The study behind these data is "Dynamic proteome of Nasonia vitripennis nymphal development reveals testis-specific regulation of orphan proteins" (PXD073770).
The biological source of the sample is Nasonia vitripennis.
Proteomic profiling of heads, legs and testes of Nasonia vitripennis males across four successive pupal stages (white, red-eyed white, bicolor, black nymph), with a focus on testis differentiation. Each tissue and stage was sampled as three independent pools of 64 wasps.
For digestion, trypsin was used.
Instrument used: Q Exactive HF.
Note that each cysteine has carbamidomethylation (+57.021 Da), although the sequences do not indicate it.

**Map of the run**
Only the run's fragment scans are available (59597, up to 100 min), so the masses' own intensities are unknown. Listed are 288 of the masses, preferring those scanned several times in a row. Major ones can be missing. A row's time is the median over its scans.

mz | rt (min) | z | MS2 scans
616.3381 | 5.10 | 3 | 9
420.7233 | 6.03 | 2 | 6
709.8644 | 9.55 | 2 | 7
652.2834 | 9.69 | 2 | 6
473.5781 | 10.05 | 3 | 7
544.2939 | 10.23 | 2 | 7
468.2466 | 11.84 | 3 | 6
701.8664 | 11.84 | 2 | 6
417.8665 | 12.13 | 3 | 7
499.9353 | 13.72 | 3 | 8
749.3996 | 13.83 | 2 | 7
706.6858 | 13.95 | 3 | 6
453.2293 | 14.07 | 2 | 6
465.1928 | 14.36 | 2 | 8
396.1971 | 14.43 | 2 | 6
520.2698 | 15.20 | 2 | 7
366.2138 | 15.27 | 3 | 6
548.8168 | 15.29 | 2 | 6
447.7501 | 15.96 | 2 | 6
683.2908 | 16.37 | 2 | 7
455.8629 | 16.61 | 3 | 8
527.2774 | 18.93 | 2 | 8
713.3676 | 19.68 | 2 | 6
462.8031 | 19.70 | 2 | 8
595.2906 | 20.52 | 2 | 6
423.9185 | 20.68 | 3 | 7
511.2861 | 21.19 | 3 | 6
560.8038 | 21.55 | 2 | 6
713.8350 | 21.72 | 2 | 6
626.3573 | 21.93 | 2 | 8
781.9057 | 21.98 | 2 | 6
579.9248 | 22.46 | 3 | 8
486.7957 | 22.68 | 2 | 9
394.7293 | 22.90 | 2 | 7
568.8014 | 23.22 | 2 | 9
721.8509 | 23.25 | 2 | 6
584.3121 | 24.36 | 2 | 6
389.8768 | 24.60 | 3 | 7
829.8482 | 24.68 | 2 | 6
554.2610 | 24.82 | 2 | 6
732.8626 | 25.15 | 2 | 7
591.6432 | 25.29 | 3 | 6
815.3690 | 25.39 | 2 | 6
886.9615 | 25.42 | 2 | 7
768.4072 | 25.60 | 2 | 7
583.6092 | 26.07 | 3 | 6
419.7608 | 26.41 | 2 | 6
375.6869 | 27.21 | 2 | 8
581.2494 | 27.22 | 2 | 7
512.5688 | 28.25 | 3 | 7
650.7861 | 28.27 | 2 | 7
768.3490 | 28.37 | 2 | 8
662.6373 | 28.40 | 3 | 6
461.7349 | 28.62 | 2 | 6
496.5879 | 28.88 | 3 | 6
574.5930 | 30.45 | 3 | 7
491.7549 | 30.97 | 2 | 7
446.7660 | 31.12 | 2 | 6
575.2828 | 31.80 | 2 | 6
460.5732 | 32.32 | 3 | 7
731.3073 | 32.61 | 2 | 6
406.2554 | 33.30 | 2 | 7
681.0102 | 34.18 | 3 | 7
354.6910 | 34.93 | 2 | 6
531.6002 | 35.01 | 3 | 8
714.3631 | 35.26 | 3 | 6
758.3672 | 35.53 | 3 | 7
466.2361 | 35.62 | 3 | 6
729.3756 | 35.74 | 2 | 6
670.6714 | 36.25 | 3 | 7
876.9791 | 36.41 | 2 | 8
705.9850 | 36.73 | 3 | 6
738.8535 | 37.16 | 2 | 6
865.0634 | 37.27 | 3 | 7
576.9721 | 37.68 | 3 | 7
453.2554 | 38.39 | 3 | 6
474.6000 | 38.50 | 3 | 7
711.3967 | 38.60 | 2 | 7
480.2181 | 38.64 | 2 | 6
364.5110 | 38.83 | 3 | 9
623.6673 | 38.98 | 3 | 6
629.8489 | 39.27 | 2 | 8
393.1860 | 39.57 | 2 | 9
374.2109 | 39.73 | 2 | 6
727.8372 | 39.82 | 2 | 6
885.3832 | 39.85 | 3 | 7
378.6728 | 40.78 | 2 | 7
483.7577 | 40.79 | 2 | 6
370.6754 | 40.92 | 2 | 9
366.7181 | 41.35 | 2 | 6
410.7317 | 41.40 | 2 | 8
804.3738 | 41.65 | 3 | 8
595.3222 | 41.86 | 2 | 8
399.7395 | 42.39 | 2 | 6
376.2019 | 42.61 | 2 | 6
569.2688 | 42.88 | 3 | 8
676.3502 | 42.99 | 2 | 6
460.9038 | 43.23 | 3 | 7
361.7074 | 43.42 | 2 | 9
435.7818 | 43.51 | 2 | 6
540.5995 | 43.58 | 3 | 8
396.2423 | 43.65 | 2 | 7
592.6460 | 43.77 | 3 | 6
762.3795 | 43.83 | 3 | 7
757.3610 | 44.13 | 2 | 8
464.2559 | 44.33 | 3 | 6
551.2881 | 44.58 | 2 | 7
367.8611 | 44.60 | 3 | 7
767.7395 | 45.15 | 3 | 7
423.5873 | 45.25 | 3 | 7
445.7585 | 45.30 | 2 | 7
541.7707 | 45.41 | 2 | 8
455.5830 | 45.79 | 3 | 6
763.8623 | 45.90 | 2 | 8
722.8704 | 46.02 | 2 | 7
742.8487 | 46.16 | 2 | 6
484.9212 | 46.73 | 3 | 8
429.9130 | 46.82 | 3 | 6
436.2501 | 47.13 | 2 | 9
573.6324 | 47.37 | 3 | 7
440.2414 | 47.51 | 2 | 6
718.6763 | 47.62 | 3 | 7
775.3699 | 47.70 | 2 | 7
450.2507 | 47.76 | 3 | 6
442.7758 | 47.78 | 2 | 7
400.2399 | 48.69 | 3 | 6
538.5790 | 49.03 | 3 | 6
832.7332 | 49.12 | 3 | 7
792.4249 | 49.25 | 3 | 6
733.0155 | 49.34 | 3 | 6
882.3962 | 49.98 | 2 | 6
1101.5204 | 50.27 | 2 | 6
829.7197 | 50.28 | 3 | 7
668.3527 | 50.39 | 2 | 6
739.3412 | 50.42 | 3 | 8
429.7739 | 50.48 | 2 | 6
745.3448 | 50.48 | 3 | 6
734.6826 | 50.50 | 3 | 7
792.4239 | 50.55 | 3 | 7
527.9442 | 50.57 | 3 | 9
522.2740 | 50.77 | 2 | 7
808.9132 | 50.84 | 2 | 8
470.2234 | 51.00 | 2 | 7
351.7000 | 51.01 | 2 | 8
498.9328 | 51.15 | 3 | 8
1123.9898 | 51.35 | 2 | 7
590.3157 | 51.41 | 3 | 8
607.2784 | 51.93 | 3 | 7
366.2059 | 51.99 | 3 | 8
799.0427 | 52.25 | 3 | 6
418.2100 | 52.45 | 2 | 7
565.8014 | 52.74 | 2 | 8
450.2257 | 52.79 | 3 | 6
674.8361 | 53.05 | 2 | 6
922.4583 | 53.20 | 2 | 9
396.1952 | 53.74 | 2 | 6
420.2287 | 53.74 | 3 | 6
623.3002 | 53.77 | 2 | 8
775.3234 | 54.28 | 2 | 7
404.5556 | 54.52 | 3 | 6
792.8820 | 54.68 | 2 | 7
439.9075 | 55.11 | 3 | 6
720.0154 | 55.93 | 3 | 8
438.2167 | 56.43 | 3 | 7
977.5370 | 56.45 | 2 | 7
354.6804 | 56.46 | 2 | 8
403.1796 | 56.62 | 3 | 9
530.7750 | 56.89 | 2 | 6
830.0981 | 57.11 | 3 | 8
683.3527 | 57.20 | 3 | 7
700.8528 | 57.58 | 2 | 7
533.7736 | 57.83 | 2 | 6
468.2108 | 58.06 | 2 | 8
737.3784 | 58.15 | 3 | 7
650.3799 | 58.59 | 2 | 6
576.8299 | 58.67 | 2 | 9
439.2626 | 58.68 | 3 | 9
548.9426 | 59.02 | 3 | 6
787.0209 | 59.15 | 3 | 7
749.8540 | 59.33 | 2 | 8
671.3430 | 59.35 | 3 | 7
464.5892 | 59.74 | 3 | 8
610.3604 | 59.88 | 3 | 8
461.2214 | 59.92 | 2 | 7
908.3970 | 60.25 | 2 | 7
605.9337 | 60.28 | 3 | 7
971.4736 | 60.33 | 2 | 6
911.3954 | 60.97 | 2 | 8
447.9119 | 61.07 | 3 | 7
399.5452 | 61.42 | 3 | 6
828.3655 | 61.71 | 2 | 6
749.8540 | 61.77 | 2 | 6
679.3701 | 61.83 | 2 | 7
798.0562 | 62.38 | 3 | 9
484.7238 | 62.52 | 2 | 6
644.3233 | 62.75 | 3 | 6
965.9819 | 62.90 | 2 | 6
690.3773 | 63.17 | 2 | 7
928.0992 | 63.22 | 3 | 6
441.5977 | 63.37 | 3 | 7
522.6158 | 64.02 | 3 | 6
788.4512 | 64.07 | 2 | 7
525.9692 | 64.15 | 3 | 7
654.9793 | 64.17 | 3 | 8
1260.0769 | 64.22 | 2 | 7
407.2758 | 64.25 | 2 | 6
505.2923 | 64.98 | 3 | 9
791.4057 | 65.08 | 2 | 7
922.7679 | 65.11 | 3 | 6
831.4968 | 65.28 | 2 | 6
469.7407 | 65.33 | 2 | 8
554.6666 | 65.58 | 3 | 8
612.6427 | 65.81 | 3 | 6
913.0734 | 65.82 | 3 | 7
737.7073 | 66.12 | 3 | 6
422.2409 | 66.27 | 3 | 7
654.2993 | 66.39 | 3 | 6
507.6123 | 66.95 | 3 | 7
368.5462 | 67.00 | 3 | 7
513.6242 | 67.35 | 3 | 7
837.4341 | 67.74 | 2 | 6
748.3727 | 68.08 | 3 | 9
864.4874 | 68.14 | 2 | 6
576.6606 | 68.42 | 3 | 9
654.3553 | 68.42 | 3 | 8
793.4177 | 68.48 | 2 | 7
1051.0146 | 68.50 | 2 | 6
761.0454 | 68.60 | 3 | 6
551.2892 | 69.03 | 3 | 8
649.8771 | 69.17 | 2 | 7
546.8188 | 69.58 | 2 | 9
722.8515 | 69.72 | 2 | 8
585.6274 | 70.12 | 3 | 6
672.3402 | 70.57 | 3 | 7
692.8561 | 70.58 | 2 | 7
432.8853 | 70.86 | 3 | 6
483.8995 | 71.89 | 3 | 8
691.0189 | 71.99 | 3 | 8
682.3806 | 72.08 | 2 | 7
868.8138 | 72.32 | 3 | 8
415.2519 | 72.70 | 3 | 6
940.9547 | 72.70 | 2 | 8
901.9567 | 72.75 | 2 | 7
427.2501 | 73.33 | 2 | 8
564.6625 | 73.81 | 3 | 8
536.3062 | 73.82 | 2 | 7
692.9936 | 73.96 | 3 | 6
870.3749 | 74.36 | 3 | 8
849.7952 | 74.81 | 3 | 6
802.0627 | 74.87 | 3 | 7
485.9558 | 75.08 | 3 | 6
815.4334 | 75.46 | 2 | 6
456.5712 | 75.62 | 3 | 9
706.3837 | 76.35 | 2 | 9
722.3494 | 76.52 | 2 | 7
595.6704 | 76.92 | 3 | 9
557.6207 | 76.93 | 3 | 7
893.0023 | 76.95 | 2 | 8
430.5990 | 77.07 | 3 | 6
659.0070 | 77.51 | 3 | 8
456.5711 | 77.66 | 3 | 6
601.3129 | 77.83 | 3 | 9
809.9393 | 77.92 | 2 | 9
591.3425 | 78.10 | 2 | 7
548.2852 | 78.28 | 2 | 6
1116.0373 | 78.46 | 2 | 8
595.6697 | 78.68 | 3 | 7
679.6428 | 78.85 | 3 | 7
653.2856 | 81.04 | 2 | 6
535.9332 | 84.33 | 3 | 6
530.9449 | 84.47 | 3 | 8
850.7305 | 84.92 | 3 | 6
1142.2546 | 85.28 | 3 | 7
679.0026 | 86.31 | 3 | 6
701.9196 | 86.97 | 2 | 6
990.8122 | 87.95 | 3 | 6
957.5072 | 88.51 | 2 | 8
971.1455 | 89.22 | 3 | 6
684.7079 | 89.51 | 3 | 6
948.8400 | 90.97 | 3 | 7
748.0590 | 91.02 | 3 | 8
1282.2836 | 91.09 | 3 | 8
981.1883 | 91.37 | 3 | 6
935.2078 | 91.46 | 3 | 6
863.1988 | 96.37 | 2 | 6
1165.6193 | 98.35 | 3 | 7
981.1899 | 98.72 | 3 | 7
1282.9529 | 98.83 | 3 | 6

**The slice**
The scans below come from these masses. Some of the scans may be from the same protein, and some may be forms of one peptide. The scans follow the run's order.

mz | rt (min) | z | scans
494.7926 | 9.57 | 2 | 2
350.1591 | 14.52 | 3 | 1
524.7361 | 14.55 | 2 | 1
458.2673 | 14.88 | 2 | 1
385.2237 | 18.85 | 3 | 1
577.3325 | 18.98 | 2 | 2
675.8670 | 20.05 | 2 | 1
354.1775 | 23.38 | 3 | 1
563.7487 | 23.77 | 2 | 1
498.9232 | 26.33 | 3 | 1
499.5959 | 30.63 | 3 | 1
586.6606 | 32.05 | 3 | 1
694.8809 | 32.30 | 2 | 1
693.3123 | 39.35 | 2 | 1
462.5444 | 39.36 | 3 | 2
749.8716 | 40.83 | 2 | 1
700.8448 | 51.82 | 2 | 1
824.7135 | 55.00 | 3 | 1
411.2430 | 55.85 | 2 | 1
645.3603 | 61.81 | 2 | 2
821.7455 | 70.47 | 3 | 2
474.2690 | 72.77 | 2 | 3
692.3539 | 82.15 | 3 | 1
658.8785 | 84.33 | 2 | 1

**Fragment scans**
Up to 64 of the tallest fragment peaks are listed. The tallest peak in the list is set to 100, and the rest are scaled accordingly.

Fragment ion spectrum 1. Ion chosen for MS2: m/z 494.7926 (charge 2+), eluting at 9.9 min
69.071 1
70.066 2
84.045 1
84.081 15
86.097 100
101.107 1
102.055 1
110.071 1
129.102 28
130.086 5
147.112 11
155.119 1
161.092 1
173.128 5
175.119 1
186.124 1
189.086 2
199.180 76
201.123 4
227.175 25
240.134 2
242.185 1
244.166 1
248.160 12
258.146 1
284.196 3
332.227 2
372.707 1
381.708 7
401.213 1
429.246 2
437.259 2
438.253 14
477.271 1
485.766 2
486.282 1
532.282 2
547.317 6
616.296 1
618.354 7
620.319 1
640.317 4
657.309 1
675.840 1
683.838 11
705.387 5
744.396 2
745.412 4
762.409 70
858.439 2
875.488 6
Assignments: [(84.045, "imm Q-NH3"), (84.081, "imm K-NH3"), (86.097, "imm L/I"), (101.107, "imm K"), (129.102, "y1-H2O"), (130.086, "y1-NH3"), (147.112, "y1"), (186.124, "internal-GK"), (199.180, "a2"), (227.175, "b2"), (240.134, "internal-LGS-H2O"), (258.146, "internal-LGS"), (284.196, "b3"), (332.227, "y3"), (372.707, "y8-H2O²⁺"), (381.708, "y8²⁺"), (401.213, "internal-SQGK"), (429.246, "y9-H2O²⁺"), (438.253, "y9²⁺"), (486.282, "prec-NH3²⁺"), (547.317, "y5"), (618.354, "y6"), (705.387, "y7"), (744.396, "y8-H2O"), (762.409, "y8"), (875.488, "y9")]
Suggested sequence: LLGSASQGKK
Confidence: 0.99
Next best: none

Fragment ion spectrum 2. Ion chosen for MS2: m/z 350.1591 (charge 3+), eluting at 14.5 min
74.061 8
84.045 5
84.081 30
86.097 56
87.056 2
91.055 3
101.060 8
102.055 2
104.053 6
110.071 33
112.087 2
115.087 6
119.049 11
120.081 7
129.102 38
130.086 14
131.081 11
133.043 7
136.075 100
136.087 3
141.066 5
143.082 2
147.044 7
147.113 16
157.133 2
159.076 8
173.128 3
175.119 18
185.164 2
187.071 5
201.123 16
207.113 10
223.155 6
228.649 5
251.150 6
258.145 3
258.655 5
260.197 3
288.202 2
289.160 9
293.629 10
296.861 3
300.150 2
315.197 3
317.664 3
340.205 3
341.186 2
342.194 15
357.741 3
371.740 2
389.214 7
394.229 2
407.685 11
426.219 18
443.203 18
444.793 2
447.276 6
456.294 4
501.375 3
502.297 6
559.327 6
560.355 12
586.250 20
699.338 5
Assignments: [(86.097, "imm L/I"), (87.056, "imm N"), (110.071, "imm H"), (112.087, "imm R-NH3"), (133.043, "imm C(cam)"), (136.075, "imm Y"), (159.076, "internal-AD-CO"), (175.119, "y1"), (187.071, "internal-AD"), (207.113, "a2"), (289.160, "y2"), (293.629, "y4²⁺"), (407.685, "y6²⁺"), (426.219, "y3"), (443.203, "y7²⁺"), (586.250, "y4"), (699.338, "y5")]
Suggested sequence: YADLCHNR
Confidence: 0.99
Next best: none

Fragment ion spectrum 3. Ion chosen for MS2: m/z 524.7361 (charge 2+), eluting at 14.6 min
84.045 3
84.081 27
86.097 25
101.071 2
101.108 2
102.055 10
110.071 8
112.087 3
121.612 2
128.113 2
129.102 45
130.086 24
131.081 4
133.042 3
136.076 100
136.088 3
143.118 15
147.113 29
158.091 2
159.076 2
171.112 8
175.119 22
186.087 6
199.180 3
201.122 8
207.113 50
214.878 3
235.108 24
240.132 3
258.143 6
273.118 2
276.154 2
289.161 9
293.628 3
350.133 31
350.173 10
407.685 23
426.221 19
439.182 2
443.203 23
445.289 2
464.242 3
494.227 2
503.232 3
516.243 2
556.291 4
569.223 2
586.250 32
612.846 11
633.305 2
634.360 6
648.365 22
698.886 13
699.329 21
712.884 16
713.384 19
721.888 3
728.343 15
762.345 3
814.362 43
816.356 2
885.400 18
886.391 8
The same neutral mass as scan 2, in a different charge state and at about the same time. Recurring here: that scan's y1, y2, y3, y4, y4²⁺, y5, y6²⁺ and y7²⁺.
Assignments: [(86.097, "imm L/I"), (110.071, "imm H"), (112.087, "imm R-NH3"), (133.042, "imm C(cam)"), (136.076, "imm Y"), (158.091, "y1-NH3"), (175.119, "y1"), (207.113, "a2"), (235.108, "b2"), (289.161, "y2"), (293.628, "y4²⁺"), (350.133, "b3"), (350.173, "y5²⁺"), (407.685, "y6²⁺"), (426.221, "y3"), (443.203, "y7²⁺"), (569.223, "y4-NH3"), (586.250, "y4"), (699.329, "y5"), (814.362, "y6"), (885.400, "y7")]
Suggested sequence: YADLCHNR
Confidence: 0.99
Next best: none

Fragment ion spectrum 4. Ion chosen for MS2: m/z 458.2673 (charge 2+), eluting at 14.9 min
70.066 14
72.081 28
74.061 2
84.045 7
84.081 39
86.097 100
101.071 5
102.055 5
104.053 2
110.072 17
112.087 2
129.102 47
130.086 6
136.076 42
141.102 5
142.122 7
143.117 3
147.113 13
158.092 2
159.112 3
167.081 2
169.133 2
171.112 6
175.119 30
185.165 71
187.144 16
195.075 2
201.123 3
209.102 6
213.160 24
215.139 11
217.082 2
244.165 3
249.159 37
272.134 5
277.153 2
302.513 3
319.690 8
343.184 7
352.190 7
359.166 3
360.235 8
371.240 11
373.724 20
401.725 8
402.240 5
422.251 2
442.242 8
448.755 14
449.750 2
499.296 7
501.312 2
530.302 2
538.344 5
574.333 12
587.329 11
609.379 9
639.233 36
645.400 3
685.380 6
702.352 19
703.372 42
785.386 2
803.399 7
Assignments: [(72.081, "imm V"), (84.045, "imm E-H2O"), (84.081, "imm K-NH3"), (86.097, "imm L/I"), (102.055, "imm E"), (112.087, "imm R-NH3"), (158.092, "y1-NH3"), (175.119, "y1"), (185.165, "a2"), (213.160, "b2"), (343.184, "y6-H2O²⁺"), (352.190, "y6²⁺"), (360.235, "y3"), (401.725, "y7²⁺"), (449.750, "prec-NH3²⁺"), (574.333, "y5"), (703.372, "y6")]
Suggested sequence: LVEDVGKR
Confidence: 0.95
Next best: none

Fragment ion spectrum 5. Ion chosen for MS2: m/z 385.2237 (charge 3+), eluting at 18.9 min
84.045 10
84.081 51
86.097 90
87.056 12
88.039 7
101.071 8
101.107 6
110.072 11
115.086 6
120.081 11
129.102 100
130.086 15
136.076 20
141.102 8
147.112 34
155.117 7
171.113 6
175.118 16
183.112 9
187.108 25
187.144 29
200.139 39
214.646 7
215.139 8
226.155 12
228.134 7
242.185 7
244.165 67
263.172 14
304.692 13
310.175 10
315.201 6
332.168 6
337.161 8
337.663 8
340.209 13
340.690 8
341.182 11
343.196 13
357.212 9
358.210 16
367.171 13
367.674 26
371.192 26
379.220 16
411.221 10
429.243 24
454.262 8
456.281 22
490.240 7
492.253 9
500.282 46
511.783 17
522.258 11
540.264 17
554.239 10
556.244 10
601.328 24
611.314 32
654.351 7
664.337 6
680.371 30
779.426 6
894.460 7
Assignments: [(84.081, "imm K-NH3"), (86.097, "imm L/I"), (87.056, "imm N"), (88.039, "imm D"), (101.107, "imm K"), (129.102, "y1-H2O"), (130.086, "y1-NH3"), (147.112, "y1"), (226.155, "y2-H2O"), (242.185, "b2"), (244.165, "y2"), (340.690, "y7-H2O²⁺"), (341.182, "y3-NH3"), (343.196, "internal-KDV"), (357.212, "b3"), (358.210, "y3"), (379.220, "prec-H2O³⁺"), (429.243, "y4"), (456.281, "b4"), (500.282, "y5"), (511.783, "y10-H2O²⁺"), (601.328, "y6"), (680.371, "y7-H2O"), (779.426, "b8-NH3"), (894.460, "y9-H2O")]
Suggested sequence: LKDVPTAANPK
Confidence: 0.99
Next best: none

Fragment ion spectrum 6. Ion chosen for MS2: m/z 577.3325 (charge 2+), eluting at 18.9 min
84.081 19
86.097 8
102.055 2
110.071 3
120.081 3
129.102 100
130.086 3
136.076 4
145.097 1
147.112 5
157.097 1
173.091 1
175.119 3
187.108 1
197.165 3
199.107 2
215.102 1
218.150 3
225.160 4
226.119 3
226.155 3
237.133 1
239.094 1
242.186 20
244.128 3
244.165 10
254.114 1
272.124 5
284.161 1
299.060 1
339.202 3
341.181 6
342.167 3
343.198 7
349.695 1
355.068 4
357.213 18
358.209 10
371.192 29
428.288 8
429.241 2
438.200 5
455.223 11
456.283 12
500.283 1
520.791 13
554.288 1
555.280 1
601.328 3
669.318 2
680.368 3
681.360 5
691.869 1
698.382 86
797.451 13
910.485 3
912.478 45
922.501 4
The same neutral mass as scan 5, in a different charge state and at about the same time. Recurring here: that scan's b3, b4, y1, y2, y3, y4, y5 and y6.
Assignments: [(84.081, "imm K-NH3"), (86.097, "imm L/I"), (129.102, "y1-H2O"), (130.086, "y1-NH3"), (145.097, "internal-TA-CO"), (147.112, "y1"), (173.091, "internal-TA"), (187.108, "internal-DV-CO"), (199.107, "internal-PT"), (215.102, "internal-DV"), (225.160, "b2-NH3"), (226.155, "y2-H2O"), (242.186, "b2"), (244.128, "internal-KD"), (244.165, "y2"), (339.202, "b3-H2O"), (341.181, "y3-NH3"), (343.198, "internal-KDV"), (349.695, "y7²⁺"), (357.213, "b3"), (358.209, "y3"), (428.288, "a4"), (429.241, "y4"), (455.223, "internal-PTAAN"), (456.283, "b4"), (500.283, "y5"), (520.791, "y10²⁺"), (601.328, "y6"), (680.368, "y7-H2O"), (681.360, "y7-NH3"), (698.382, "y7"), (797.451, "y8"), (912.478, "y9")]
Suggested sequence: LKDVPTAANPK
Confidence: 0.99
Next best: none

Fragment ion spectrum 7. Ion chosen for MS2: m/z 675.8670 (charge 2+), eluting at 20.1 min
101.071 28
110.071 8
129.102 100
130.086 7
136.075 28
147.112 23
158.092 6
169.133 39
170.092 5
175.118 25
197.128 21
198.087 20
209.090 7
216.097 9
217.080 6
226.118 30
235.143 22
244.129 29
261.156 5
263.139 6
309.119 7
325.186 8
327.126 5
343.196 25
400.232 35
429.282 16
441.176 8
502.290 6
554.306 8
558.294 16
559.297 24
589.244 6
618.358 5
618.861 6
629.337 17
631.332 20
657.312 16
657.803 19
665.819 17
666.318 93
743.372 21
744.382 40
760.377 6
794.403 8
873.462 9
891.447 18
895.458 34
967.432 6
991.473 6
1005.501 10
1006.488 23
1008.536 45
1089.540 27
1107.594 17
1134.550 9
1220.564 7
Assignments: [(129.102, "y1-H2O"), (130.086, "y1-NH3"), (147.112, "y1"), (226.118, "b2-H2O"), (244.129, "b2"), (261.156, "y2"), (325.186, "b3-H2O"), (343.196, "b3"), (554.306, "y9²⁺"), (618.358, "y10²⁺"), (618.861, "y10²⁺ isotope"), (666.318, "y5"), (794.403, "y6"), (895.458, "y7"), (1008.536, "y8"), (1107.594, "y9")]
Suggested sequence: DKVLTKEEFNK
Confidence: 0.99
Next best: none

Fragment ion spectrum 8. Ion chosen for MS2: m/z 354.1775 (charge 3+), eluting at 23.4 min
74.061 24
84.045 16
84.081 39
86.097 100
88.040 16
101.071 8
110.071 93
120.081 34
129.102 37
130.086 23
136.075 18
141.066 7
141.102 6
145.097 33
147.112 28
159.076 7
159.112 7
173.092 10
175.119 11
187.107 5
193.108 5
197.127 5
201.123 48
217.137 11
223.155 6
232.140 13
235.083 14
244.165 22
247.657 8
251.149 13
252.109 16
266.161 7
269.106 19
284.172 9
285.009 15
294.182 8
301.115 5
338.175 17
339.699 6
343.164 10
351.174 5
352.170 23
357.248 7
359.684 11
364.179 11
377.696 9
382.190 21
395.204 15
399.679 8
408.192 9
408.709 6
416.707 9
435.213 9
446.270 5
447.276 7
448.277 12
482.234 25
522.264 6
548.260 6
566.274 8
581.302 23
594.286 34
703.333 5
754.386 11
Assignments: [(86.097, "imm L/I"), (88.040, "a1"), (110.071, "imm H"), (136.075, "imm Y"), (175.119, "y1"), (201.123, "a2"), (232.140, "y2"), (343.164, "b3"), (351.174, "y6-NH3²⁺"), (359.684, "y6²⁺"), (395.204, "y3"), (408.192, "y7-NH3²⁺"), (416.707, "y7²⁺"), (482.234, "y4"), (581.302, "y5")]
Suggested sequence: DLNHVSYGR
Confidence: 0.99
Next best: none
Probable second peptide in the scan: HMLPSHLPK [z=3] - y1 147.112, y2 244.165, b2 269.106, y3 357.248, b3 382.190, b5 566.274, b6 703.333

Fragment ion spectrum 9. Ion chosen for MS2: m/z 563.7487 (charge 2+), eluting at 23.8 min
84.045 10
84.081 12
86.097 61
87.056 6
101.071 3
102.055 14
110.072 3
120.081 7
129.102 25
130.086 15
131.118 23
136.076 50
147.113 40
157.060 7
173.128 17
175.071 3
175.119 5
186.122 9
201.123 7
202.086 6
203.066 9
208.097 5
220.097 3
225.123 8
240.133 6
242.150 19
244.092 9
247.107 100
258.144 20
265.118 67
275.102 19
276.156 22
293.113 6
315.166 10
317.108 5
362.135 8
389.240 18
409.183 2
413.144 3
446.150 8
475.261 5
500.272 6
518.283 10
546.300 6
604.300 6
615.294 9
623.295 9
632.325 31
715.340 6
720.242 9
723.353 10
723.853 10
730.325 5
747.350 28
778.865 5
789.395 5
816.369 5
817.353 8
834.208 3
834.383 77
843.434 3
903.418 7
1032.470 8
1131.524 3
Assignments: [(84.045, "imm E-H2O"), (84.081, "imm K-NH3"), (86.097, "imm L/I"), (87.056, "imm N"), (102.055, "a1"), (129.102, "y1-H2O"), (130.086, "y1-NH3"), (136.076, "imm Y"), (147.113, "y1"), (175.071, "internal-SD-CO"), (203.066, "internal-SD"), (244.092, "internal-NE"), (258.144, "y2-H2O"), (265.118, "a2"), (275.102, "b2-H2O"), (276.156, "y2"), (293.113, "b2"), (317.108, "internal-SDN"), (362.135, "b3-H2O"), (389.240, "y3"), (409.183, "y7-NH3²⁺"), (446.150, "internal-SDNE"), (500.272, "y4-H2O"), (518.283, "y4"), (615.294, "y5-NH3"), (632.325, "y5"), (720.242, "b6-H2O"), (730.325, "y6-NH3"), (747.350, "y6"), (816.369, "y7-H2O"), (817.353, "y7-NH3"), (834.383, "y7")]
Suggested sequence: EYSDNELEK
Confidence: 0.99
Next best: none

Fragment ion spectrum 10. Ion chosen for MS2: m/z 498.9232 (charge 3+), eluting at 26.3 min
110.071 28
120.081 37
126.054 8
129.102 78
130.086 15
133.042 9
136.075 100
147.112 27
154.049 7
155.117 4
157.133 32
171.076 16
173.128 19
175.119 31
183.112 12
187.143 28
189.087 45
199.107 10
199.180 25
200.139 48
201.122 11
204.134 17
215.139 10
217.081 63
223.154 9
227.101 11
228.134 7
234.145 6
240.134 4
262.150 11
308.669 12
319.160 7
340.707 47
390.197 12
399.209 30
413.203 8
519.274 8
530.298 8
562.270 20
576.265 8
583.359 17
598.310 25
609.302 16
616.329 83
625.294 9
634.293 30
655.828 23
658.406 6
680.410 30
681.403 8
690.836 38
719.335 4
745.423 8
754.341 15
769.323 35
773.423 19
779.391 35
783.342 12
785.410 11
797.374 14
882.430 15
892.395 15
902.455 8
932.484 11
Assignments: [(110.071, "imm H"), (120.081, "imm F"), (136.075, "imm Y"), (175.119, "y1"), (199.180, "a2"), (262.150, "y2"), (399.209, "y3"), (562.270, "y4"), (625.294, "y10-H2O²⁺"), (634.293, "y10²⁺"), (690.836, "y11²⁺"), (785.410, "b7"), (932.484, "b8")]
Suggested sequence: LIERGESFYHSR picked at isotope +1
Confidence: 0.99
Next best: none

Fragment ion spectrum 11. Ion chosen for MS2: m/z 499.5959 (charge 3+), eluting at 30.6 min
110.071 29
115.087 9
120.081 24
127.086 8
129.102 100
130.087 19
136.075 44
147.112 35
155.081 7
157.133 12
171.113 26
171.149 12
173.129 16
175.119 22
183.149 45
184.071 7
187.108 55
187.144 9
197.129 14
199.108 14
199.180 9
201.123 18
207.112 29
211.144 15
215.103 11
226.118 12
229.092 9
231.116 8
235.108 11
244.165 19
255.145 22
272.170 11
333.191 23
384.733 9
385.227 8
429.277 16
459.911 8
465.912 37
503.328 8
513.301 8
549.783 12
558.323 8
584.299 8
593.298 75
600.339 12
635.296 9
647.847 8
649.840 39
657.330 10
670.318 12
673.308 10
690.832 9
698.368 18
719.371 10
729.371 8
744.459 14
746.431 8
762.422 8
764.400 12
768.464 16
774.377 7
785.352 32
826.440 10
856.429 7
Assignments: [(110.071, "imm H"), (129.102, "y1-H2O"), (130.087, "y1-NH3"), (147.112, "y1"), (171.113, "a2"), (199.108, "b2"), (333.191, "y2"), (465.912, "y11³⁺"), (549.783, "y8²⁺"), (593.298, "y9²⁺"), (649.840, "y10²⁺"), (698.368, "y11²⁺"), (719.371, "y5"), (856.429, "y6")]
Suggested sequence: TPISLEHEKEWK
Confidence: 0.99
Next best: none

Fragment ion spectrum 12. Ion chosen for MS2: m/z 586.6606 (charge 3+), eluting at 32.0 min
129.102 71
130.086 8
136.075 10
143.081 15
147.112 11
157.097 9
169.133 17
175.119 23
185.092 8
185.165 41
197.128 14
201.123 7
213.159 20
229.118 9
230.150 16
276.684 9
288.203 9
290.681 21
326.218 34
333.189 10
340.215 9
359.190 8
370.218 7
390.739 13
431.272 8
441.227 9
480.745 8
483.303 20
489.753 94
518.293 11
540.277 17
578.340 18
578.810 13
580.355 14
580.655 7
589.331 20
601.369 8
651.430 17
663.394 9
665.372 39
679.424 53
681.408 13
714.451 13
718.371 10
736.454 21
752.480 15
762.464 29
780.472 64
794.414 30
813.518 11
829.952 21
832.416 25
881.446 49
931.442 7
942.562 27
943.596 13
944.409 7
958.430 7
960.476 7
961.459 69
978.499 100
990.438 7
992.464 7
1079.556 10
Assignments: [(129.102, "a2"), (157.097, "b2"), (169.133, "internal-PV-CO"), (175.119, "y1"), (185.092, "internal-PS"), (197.128, "internal-PV"), (201.123, "internal-VT"), (290.681, "b6²⁺"), (333.189, "y5²⁺"), (340.215, "b7²⁺"), (370.218, "b4"), (390.739, "b8²⁺"), (431.272, "y3"), (441.227, "y7²⁺"), (480.745, "y8-H2O²⁺"), (483.303, "b5"), (489.753, "y8²⁺"), (540.277, "y9²⁺"), (578.340, "y4"), (580.355, "b6"), (580.655, "prec-H2O³⁺"), (651.430, "a7"), (665.372, "y5"), (679.424, "b7"), (752.480, "a8"), (762.464, "b8-H2O"), (780.472, "b8"), (794.414, "y6"), (829.952, "y15²⁺"), (881.446, "y7"), (978.499, "y8"), (1079.556, "y9")]
Suggested sequence: VGGRIPVTPSESFQKR
Confidence: 0.99
Next best: none
Probable second peptide in the scan: LVENEATEIR [z=2] - b2 213.159, y2 288.203, y4 518.293, y5 589.331, y6 718.371, y7 832.416, y8 961.459

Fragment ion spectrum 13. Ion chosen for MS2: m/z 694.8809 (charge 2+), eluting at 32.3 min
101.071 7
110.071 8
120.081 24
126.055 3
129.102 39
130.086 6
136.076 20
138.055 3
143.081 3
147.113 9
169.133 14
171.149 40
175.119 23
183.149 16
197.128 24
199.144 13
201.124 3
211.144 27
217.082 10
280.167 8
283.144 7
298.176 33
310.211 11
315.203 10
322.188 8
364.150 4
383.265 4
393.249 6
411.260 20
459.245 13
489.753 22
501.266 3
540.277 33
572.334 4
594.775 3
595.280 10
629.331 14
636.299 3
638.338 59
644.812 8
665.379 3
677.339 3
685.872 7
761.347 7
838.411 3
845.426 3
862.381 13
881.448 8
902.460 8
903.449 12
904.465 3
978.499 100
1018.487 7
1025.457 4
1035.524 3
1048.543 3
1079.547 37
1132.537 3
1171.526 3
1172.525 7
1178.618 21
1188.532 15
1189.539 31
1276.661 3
Against scan 12, this peptide measures about 369.21 Da lighter. Shared peaks include scan 12's y1, y5, y7, y8, y8²⁺, y9 and y9²⁺. Moved by the same mass: scan 12's b6 to 211.144 (b2 here), b7 to 310.211 (b3 here), b8 to 411.260 (b4 here).
Assignments: [(101.071, "imm Q"), (120.081, "imm F"), (169.133, "internal-PV-CO"), (175.119, "y1"), (183.149, "a2"), (197.128, "internal-PV"), (201.124, "internal-VT"), (211.144, "b2"), (280.167, "internal-PVT-H2O"), (298.176, "internal-PVT"), (310.211, "b3"), (383.265, "a4"), (393.249, "b4-H2O"), (411.260, "b4"), (489.753, "y8²⁺"), (540.277, "y9²⁺"), (629.331, "y11-H2O²⁺"), (638.338, "y11²⁺"), (665.379, "y5"), (685.872, "prec-H2O²⁺"), (881.448, "y7"), (978.499, "y8"), (1079.547, "y9"), (1178.618, "y10")]
Suggested sequence: IPVTPSESFQKR
Confidence: 0.99
Next best: none
Probable second peptide in the scan: TDFYTGGGDGAAEK [z=2] - y1 147.113, b2 217.082, b3 364.150, y9 761.347, y11 1025.457, y12 1172.525

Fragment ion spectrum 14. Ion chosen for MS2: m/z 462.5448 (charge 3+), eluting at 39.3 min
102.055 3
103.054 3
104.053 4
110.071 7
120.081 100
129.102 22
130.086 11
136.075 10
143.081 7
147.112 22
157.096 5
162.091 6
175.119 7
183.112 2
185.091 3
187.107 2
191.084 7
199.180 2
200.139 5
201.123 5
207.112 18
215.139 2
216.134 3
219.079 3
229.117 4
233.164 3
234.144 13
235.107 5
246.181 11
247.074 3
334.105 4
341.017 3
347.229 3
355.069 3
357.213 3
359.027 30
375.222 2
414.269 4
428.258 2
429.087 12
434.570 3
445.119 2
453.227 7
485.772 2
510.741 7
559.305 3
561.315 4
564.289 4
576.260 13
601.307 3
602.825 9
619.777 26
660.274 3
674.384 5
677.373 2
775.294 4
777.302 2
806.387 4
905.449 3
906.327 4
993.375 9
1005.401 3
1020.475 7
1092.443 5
Assignments: [(102.055, "imm E"), (104.053, "imm M"), (120.081, "imm F"), (129.102, "y1-H2O"), (130.086, "y1-NH3"), (147.112, "y1"), (191.084, "internal-SM-CO"), (201.123, "internal-EV-CO"), (207.112, "a2"), (219.079, "internal-SM"), (229.117, "internal-EV"), (235.107, "b2"), (246.181, "y2"), (247.074, "internal-MD"), (334.105, "internal-SMD"), (357.213, "y3-H2O"), (375.222, "y3"), (453.227, "y7²⁺"), (510.741, "y8²⁺"), (576.260, "y9²⁺"), (619.777, "y10²⁺"), (806.387, "y6"), (905.449, "y7"), (1020.475, "y8")]
Suggested sequence: FSMDVCRDEVK
Confidence: 0.99
Next best: none

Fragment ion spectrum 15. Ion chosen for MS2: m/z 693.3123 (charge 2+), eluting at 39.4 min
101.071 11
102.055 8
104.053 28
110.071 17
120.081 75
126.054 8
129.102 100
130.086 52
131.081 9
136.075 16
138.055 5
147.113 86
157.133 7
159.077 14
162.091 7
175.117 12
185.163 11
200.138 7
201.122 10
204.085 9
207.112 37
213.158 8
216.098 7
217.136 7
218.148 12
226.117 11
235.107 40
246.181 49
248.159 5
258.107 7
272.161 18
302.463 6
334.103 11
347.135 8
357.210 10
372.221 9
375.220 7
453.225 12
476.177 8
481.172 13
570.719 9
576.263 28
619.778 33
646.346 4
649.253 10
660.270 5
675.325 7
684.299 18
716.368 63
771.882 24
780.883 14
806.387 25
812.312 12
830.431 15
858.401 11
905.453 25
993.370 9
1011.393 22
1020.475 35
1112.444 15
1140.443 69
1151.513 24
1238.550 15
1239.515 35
Same neutral mass as scan 14, at another charge and at about the same time. The peaks in common include scan 14's y2, y3, y6, y7, y7²⁺, y8, y9²⁺ and y10²⁺.
Assignments: [(102.055, "imm E"), (104.053, "imm M"), (120.081, "imm F"), (129.102, "y1-H2O"), (130.086, "y1-NH3"), (147.113, "y1"), (207.112, "a2"), (235.107, "b2"), (246.181, "y2"), (334.103, "internal-SMD"), (357.210, "y3-H2O"), (375.220, "y3"), (453.225, "y7²⁺"), (481.172, "b4"), (570.719, "b9²⁺"), (576.263, "y9²⁺"), (619.778, "y10²⁺"), (646.346, "y5"), (684.299, "prec-H2O²⁺"), (806.387, "y6"), (905.453, "y7"), (1011.393, "b8"), (1020.475, "y8"), (1112.444, "a9"), (1140.443, "b9"), (1151.513, "y9"), (1238.550, "y10"), (1239.515, "b10")]
Suggested sequence: FSMDVCRDEVK
Confidence: 0.99
Next best: none

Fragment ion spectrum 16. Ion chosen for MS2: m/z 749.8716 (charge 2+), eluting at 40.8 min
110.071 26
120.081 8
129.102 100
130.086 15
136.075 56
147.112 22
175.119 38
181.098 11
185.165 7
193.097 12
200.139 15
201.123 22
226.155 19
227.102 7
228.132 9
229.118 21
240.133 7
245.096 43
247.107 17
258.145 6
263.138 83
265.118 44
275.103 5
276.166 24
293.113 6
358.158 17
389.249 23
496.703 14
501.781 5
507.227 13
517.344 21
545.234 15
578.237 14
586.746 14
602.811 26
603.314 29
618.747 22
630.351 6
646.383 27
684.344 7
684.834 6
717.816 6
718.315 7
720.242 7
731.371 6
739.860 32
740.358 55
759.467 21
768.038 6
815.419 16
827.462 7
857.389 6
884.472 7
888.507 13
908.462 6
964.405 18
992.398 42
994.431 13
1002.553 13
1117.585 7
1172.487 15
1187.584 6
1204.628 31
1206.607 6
Assignments: [(136.075, "imm Y"), (175.119, "y1"), (265.118, "a2"), (275.103, "b2-H2O"), (276.166, "y2"), (293.113, "b2"), (389.249, "y3"), (501.781, "y8²⁺"), (517.344, "y4"), (602.811, "y10²⁺"), (603.314, "y10²⁺ isotope"), (646.383, "y5"), (684.344, "y11²⁺"), (720.242, "b6-H2O"), (739.860, "prec-H2O²⁺"), (740.358, "prec-NH3²⁺"), (759.467, "y6"), (888.507, "y7"), (1002.553, "y8"), (1117.585, "y9"), (1187.584, "y10-NH3"), (1204.628, "y10")]
Suggested sequence: EYSDNELEKITR picked at isotope +2
Confidence: 0.99
Next best: none

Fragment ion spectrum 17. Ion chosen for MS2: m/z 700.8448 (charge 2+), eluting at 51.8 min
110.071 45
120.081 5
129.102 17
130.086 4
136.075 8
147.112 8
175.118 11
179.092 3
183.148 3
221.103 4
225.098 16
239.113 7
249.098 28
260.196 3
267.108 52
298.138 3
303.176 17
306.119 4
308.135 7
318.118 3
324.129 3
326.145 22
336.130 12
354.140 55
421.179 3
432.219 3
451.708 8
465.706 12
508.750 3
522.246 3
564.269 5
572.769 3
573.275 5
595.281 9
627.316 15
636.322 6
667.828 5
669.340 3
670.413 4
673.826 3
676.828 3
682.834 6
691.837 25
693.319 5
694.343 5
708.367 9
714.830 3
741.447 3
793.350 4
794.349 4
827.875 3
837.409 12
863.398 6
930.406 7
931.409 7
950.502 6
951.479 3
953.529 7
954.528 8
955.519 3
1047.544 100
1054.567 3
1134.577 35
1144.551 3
Assignments: [(110.071, "imm H"), (136.075, "imm Y"), (175.118, "y1"), (225.098, "internal-HS"), (239.113, "a2"), (249.098, "b2-H2O"), (267.108, "b2"), (303.176, "y2"), (326.145, "a3"), (336.130, "b3-H2O"), (354.140, "b3"), (432.219, "y3"), (595.281, "y4"), (627.316, "y10-H2O²⁺"), (636.322, "y10²⁺"), (691.837, "prec-H2O²⁺"), (693.319, "b6"), (708.367, "y5"), (837.409, "y6"), (1047.544, "y8"), (1134.577, "y9")]
Suggested sequence: (+42.01)-SHSPIEIYEQR
Confidence: 0.99
Next best: none
Probable second peptide in the scan: SADFRSEHITPDAPEAIIK [z=3] - y1 147.112, y2 260.196, y6 670.413, y7 741.447, b7 793.350, b8 930.406, y9 953.529

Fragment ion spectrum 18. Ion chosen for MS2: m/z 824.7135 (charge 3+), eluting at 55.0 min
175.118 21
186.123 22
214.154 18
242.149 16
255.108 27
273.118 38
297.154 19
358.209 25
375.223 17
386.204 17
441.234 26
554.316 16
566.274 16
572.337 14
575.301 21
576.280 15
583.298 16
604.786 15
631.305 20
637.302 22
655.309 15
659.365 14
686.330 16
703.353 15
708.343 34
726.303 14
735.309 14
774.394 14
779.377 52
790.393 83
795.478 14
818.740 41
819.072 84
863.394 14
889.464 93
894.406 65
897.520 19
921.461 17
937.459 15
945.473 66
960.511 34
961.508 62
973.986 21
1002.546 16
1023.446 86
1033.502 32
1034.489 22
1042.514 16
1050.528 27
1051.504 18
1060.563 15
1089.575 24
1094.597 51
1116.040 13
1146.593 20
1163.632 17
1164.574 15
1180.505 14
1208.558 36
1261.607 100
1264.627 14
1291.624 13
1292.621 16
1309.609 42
Assignments: [(375.223, "y3"), (575.301, "y5"), (686.330, "y6-NH3"), (703.353, "y6"), (726.303, "b14-H2O²⁺"), (735.309, "b14²⁺"), (790.393, "y7"), (863.394, "b8"), (889.464, "y8"), (1002.546, "y9"), (1089.575, "y10"), (1180.505, "b11"), (1291.624, "y12"), (1292.621, "y12 isotope")]
Suggested sequence: SGDFKVNDSTESDSIVSQAELDK picked at isotope +1
Confidence: 0.85
Next best: none

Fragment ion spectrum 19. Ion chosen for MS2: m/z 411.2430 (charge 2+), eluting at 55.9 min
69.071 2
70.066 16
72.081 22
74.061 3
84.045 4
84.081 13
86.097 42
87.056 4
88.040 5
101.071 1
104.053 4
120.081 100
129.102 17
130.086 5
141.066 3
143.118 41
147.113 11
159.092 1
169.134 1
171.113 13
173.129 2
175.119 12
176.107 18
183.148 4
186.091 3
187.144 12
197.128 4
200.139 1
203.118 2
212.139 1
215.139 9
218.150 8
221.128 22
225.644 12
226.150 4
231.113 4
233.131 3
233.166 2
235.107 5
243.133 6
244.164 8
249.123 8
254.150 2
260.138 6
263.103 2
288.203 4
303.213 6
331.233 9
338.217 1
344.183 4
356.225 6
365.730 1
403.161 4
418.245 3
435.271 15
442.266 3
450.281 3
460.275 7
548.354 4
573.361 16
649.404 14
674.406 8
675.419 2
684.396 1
Assignments: [(74.061, "imm T"), (84.045, "imm E-H2O"), (84.081, "imm K-NH3"), (86.097, "imm L/I"), (120.081, "imm F"), (129.102, "y1-H2O"), (130.086, "y1-NH3"), (147.113, "y1"), (187.144, "internal-TL-CO"), (197.128, "internal-TL-H2O"), (200.139, "y2-H2O"), (215.139, "internal-TL"), (218.150, "y2"), (221.128, "a2"), (231.113, "b2-H2O"), (243.133, "internal-LE"), (249.123, "b2"), (331.233, "y3"), (344.183, "internal-TLE"), (442.266, "y4-H2O"), (460.275, "y4"), (573.361, "y5"), (674.406, "y6")]
Suggested sequence: FTLELAK
Confidence: 0.99
Next best: none

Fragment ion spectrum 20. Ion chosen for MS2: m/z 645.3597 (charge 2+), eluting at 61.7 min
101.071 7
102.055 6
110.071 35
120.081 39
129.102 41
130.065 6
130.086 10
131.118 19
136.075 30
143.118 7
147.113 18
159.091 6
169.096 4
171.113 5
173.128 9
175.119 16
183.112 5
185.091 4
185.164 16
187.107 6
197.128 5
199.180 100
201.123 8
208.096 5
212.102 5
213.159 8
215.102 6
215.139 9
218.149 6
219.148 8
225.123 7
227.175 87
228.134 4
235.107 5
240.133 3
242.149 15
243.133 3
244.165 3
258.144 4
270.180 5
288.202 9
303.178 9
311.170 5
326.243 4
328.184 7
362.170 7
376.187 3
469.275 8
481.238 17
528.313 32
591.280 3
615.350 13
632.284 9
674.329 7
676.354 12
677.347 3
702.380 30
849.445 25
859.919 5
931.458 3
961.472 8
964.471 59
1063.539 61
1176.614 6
Assignments: [(120.081, "imm F"), (129.102, "y1-H2O"), (130.086, "y1-NH3"), (143.118, "internal-VA-CO"), (147.113, "y1"), (171.113, "internal-VA"), (185.091, "internal-SP"), (185.164, "internal-LV-CO"), (187.107, "internal-VD-CO"), (199.180, "a2"), (201.123, "y2-NH3"), (212.102, "internal-PN"), (213.159, "internal-LV"), (215.102, "internal-VD"), (218.149, "y2"), (227.175, "b2"), (235.107, "internal-FS"), (311.170, "internal-PNV"), (326.243, "b3"), (328.184, "internal-LVD"), (362.170, "internal-VDF"), (528.313, "y5"), (615.350, "y6"), (702.380, "y7"), (849.445, "y8"), (964.471, "y9"), (1063.539, "y10"), (1176.614, "y11")]
Suggested sequence: ILVDFSSPNVAK
Confidence: 0.99
Next best: none

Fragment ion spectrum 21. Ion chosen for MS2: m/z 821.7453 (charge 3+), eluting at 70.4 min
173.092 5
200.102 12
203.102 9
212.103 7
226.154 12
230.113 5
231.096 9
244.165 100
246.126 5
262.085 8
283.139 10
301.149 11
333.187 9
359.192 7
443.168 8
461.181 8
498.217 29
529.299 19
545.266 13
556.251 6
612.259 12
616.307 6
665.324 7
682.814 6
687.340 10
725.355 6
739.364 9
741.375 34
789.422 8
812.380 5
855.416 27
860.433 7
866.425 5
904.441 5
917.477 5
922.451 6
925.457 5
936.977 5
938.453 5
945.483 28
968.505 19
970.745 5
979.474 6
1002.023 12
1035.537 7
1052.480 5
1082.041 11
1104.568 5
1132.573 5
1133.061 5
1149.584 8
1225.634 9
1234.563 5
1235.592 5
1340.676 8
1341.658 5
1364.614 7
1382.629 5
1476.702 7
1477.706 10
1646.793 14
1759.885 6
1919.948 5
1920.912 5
Assignments: [(173.092, "internal-AT"), (200.102, "b3"), (212.103, "internal-NP"), (226.154, "y2-H2O"), (230.113, "internal-GAT"), (244.165, "y2"), (262.085, "internal-TC"), (283.139, "b4-H2O"), (301.149, "b4"), (359.192, "y3"), (443.168, "b5-H2O"), (461.181, "b5"), (498.217, "internal-PDGID"), (529.299, "y5"), (556.251, "b6-H2O"), (682.814, "b14-H2O²⁺"), (739.364, "y14²⁺"), (741.375, "y7"), (855.416, "y8"), (860.433, "y16²⁺"), (936.977, "y18-NH3²⁺"), (945.483, "y18²⁺"), (968.505, "y9"), (1002.023, "y19²⁺"), (1082.041, "y20²⁺"), (1132.573, "y21²⁺"), (1225.634, "y12"), (1340.676, "y13"), (1364.614, "b14-H2O"), (1382.629, "b14"), (1477.706, "y14")]
Suggested sequence: AGATCIGIIEHDGSIINPDGIDPK
Confidence: 0.99
Next best: none

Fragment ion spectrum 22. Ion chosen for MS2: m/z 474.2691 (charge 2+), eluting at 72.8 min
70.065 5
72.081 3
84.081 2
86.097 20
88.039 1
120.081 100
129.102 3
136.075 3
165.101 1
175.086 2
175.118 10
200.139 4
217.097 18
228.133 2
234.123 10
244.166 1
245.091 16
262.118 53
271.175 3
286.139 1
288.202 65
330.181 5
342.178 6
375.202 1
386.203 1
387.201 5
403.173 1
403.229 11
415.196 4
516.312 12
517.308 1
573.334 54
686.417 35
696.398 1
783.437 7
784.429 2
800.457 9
Assignments: [(86.097, "imm L/I"), (88.039, "imm D"), (120.081, "imm F"), (175.118, "y1"), (200.139, "internal-NL-CO"), (228.133, "internal-NL"), (234.123, "a2"), (245.091, "b2-NH3"), (262.118, "b2"), (271.175, "y2-NH3"), (286.139, "internal-GLD"), (288.202, "y2"), (375.202, "b3"), (386.203, "y3-NH3"), (403.229, "y3"), (415.196, "b4-NH3"), (516.312, "y4"), (573.334, "y5"), (686.417, "y6"), (783.437, "y7-NH3"), (800.457, "y7")]
Suggested sequence: FNLGLDLR
Confidence: 0.99
Next best: none

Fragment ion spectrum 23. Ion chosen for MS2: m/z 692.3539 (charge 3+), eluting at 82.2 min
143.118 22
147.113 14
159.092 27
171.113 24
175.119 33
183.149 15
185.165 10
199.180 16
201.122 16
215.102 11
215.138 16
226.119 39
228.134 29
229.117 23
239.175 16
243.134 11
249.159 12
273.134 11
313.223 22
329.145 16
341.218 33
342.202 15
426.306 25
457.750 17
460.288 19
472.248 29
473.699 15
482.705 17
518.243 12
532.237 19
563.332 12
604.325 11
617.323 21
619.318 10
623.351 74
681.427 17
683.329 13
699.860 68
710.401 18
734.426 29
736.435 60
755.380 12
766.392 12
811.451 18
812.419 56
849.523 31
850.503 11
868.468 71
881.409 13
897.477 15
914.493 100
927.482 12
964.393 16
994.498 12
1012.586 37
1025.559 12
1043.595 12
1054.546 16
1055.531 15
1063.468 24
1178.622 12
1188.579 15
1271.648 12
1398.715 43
Assignments: [(175.119, "y1"), (460.288, "y4"), (473.699, "b9-H2O²⁺"), (482.705, "b9²⁺"), (532.237, "b10²⁺"), (623.351, "y5"), (736.435, "y6"), (849.523, "y7"), (964.393, "b9"), (1012.586, "y8"), (1063.468, "b10")]
Suggested sequence: M(+15.99)TEDKGNTAVYLLYALTR
Confidence: 0.90
Next best: none
Probable second peptide in the scan: LGLGLPQPIGHIDFFPNGGK [z=3] - y1 147.113, b2 171.113, b4 341.218, y5 472.248, y6 619.318, y7 766.392, y8 881.409, y9 994.498, y11 1188.579, y13 1398.715

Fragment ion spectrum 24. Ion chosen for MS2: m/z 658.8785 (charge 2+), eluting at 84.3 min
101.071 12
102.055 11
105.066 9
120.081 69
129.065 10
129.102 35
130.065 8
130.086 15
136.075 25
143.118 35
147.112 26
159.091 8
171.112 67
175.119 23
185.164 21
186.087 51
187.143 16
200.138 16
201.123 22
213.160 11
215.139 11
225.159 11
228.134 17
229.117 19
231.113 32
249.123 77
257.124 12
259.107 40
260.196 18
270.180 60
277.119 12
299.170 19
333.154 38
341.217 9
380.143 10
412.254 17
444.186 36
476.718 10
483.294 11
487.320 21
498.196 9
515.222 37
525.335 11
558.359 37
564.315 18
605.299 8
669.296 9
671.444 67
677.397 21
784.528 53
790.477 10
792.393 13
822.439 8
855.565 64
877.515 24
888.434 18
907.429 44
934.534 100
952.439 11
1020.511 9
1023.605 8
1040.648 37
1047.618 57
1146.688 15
Assignments: [(101.071, "imm Q"), (102.055, "a1"), (120.081, "imm F"), (129.102, "y1-H2O"), (130.086, "y1-NH3"), (147.112, "y1"), (249.123, "a2"), (257.124, "internal-GQA"), (259.107, "b2-H2O"), (260.196, "y2"), (277.119, "b2"), (299.170, "internal-LAN"), (333.154, "internal-FGQ"), (341.217, "internal-NIL"), (412.254, "internal-ILAN"), (444.186, "b4-H2O"), (487.320, "y4"), (515.222, "b5-H2O"), (558.359, "y5"), (671.444, "y6"), (784.528, "y7"), (855.565, "y8"), (1040.648, "y10")]
Suggested sequence: EFGQAILANILK
Confidence: 0.90
Next best: none

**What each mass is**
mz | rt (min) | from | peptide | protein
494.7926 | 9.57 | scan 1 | LLGSASQGKK | Probable arginine--tRNA ligase, cytoplasmic (A0A7M7IXC8)
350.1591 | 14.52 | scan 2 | YADLCHNR | Probable arginine--tRNA ligase, cytoplasmic (A0A7M7IXC8)
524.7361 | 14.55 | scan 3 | YADLCHNR | Probable arginine--tRNA ligase, cytoplasmic (A0A7M7IXC8)
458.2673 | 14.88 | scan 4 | LVEDVGKR | glutamate dehydrogenase [NAD(P)(+)] (A0A7M7GH58)
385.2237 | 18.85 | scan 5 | LKDVPTAANPK | glutamate dehydrogenase [NAD(P)(+)] (A0A7M7GH58)
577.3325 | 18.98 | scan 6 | LKDVPTAANPK | glutamate dehydrogenase [NAD(P)(+)] (A0A7M7GH58)
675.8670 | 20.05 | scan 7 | DKVLTKEEFNK | Probable arginine--tRNA ligase, cytoplasmic (A0A7M7IXC8)
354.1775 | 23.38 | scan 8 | DLNHVSYGR | glutamate dehydrogenase [NAD(P)(+)] (A0A7M7GH58)
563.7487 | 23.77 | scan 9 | EYSDNELEK | glutamate dehydrogenase [NAD(P)(+)] (A0A7M7GH58)
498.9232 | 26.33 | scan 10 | LIERGESFYHSR picked at isotope +1 | Probable arginine--tRNA ligase, cytoplasmic (A0A7M7IXC8)
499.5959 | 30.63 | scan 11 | TPISLEHEKEWK | Probable arginine--tRNA ligase, cytoplasmic (A0A7M7IXC8)
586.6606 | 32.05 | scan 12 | VGGRIPVTPSESFQKR | glutamate dehydrogenase [NAD(P)(+)] (A0A7M7GH58)
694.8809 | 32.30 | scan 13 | IPVTPSESFQKR | glutamate dehydrogenase [NAD(P)(+)] (A0A7M7GH58)
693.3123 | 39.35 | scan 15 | FSMDVCRDEVK | glutamate dehydrogenase [NAD(P)(+)] (A0A7M7GH58)
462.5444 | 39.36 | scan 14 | FSMDVCRDEVK | glutamate dehydrogenase [NAD(P)(+)] (A0A7M7GH58)
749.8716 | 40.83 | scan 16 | EYSDNELEKITR picked at isotope +2 | glutamate dehydrogenase [NAD(P)(+)] (A0A7M7GH58)
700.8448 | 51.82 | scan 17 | (+42.01)-SHSPIEIYEQR | Probable arginine--tRNA ligase, cytoplasmic (A0A7M7IXC8)
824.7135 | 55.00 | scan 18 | SGDFKVNDSTESDSIVSQAELDK picked at isotope +1 | Probable arginine--tRNA ligase, cytoplasmic (A0A7M7IXC8)
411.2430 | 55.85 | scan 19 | FTLELAK | glutamate dehydrogenase [NAD(P)(+)] (A0A7M7GH58)
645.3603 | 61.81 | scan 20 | ILVDFSSPNVAK | Probable arginine--tRNA ligase, cytoplasmic (A0A7M7IXC8)
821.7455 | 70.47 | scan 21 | AGATCIGIIEHDGSIINPDGIDPK | glutamate dehydrogenase [NAD(P)(+)] (A0A7M7GH58)
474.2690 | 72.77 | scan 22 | FNLGLDLR | glutamate dehydrogenase [NAD(P)(+)] (A0A7M7GH58)
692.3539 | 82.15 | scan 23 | M(+15.99)TEDKGNTAVYLLYALTR | Probable arginine--tRNA ligase, cytoplasmic (A0A7M7IXC8)
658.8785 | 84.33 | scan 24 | EFGQAILANILK | Probable arginine--tRNA ligase, cytoplasmic (A0A7M7IXC8)

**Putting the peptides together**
- Scans 1, 2, 3, 7, 10, 11, 17, 18, 20, 23 and 24: 10 peptides of Probable arginine--tRNA ligase, cytoplasmic (A0A7M7IXC8). These scans cover residues 2-12, 36-58, 148-157, 195-206, 221-232, 357-368, 510-520, 532-539, 550-567 and 589-600 of its 686 residues.
- Scans 4, 5, 6, 8, 9, 12, 13, 14, 15, 16, 19, 21 and 22: 11 peptides of glutamate dehydrogenase [NAD(P)(+)] (100123602, A0A7M7GH58). These scans cover residues 43-53, 73-80, 142-152, 182-193, 195-201, 313-336, 436-444, 472-487 and 519-526 of its 548 residues.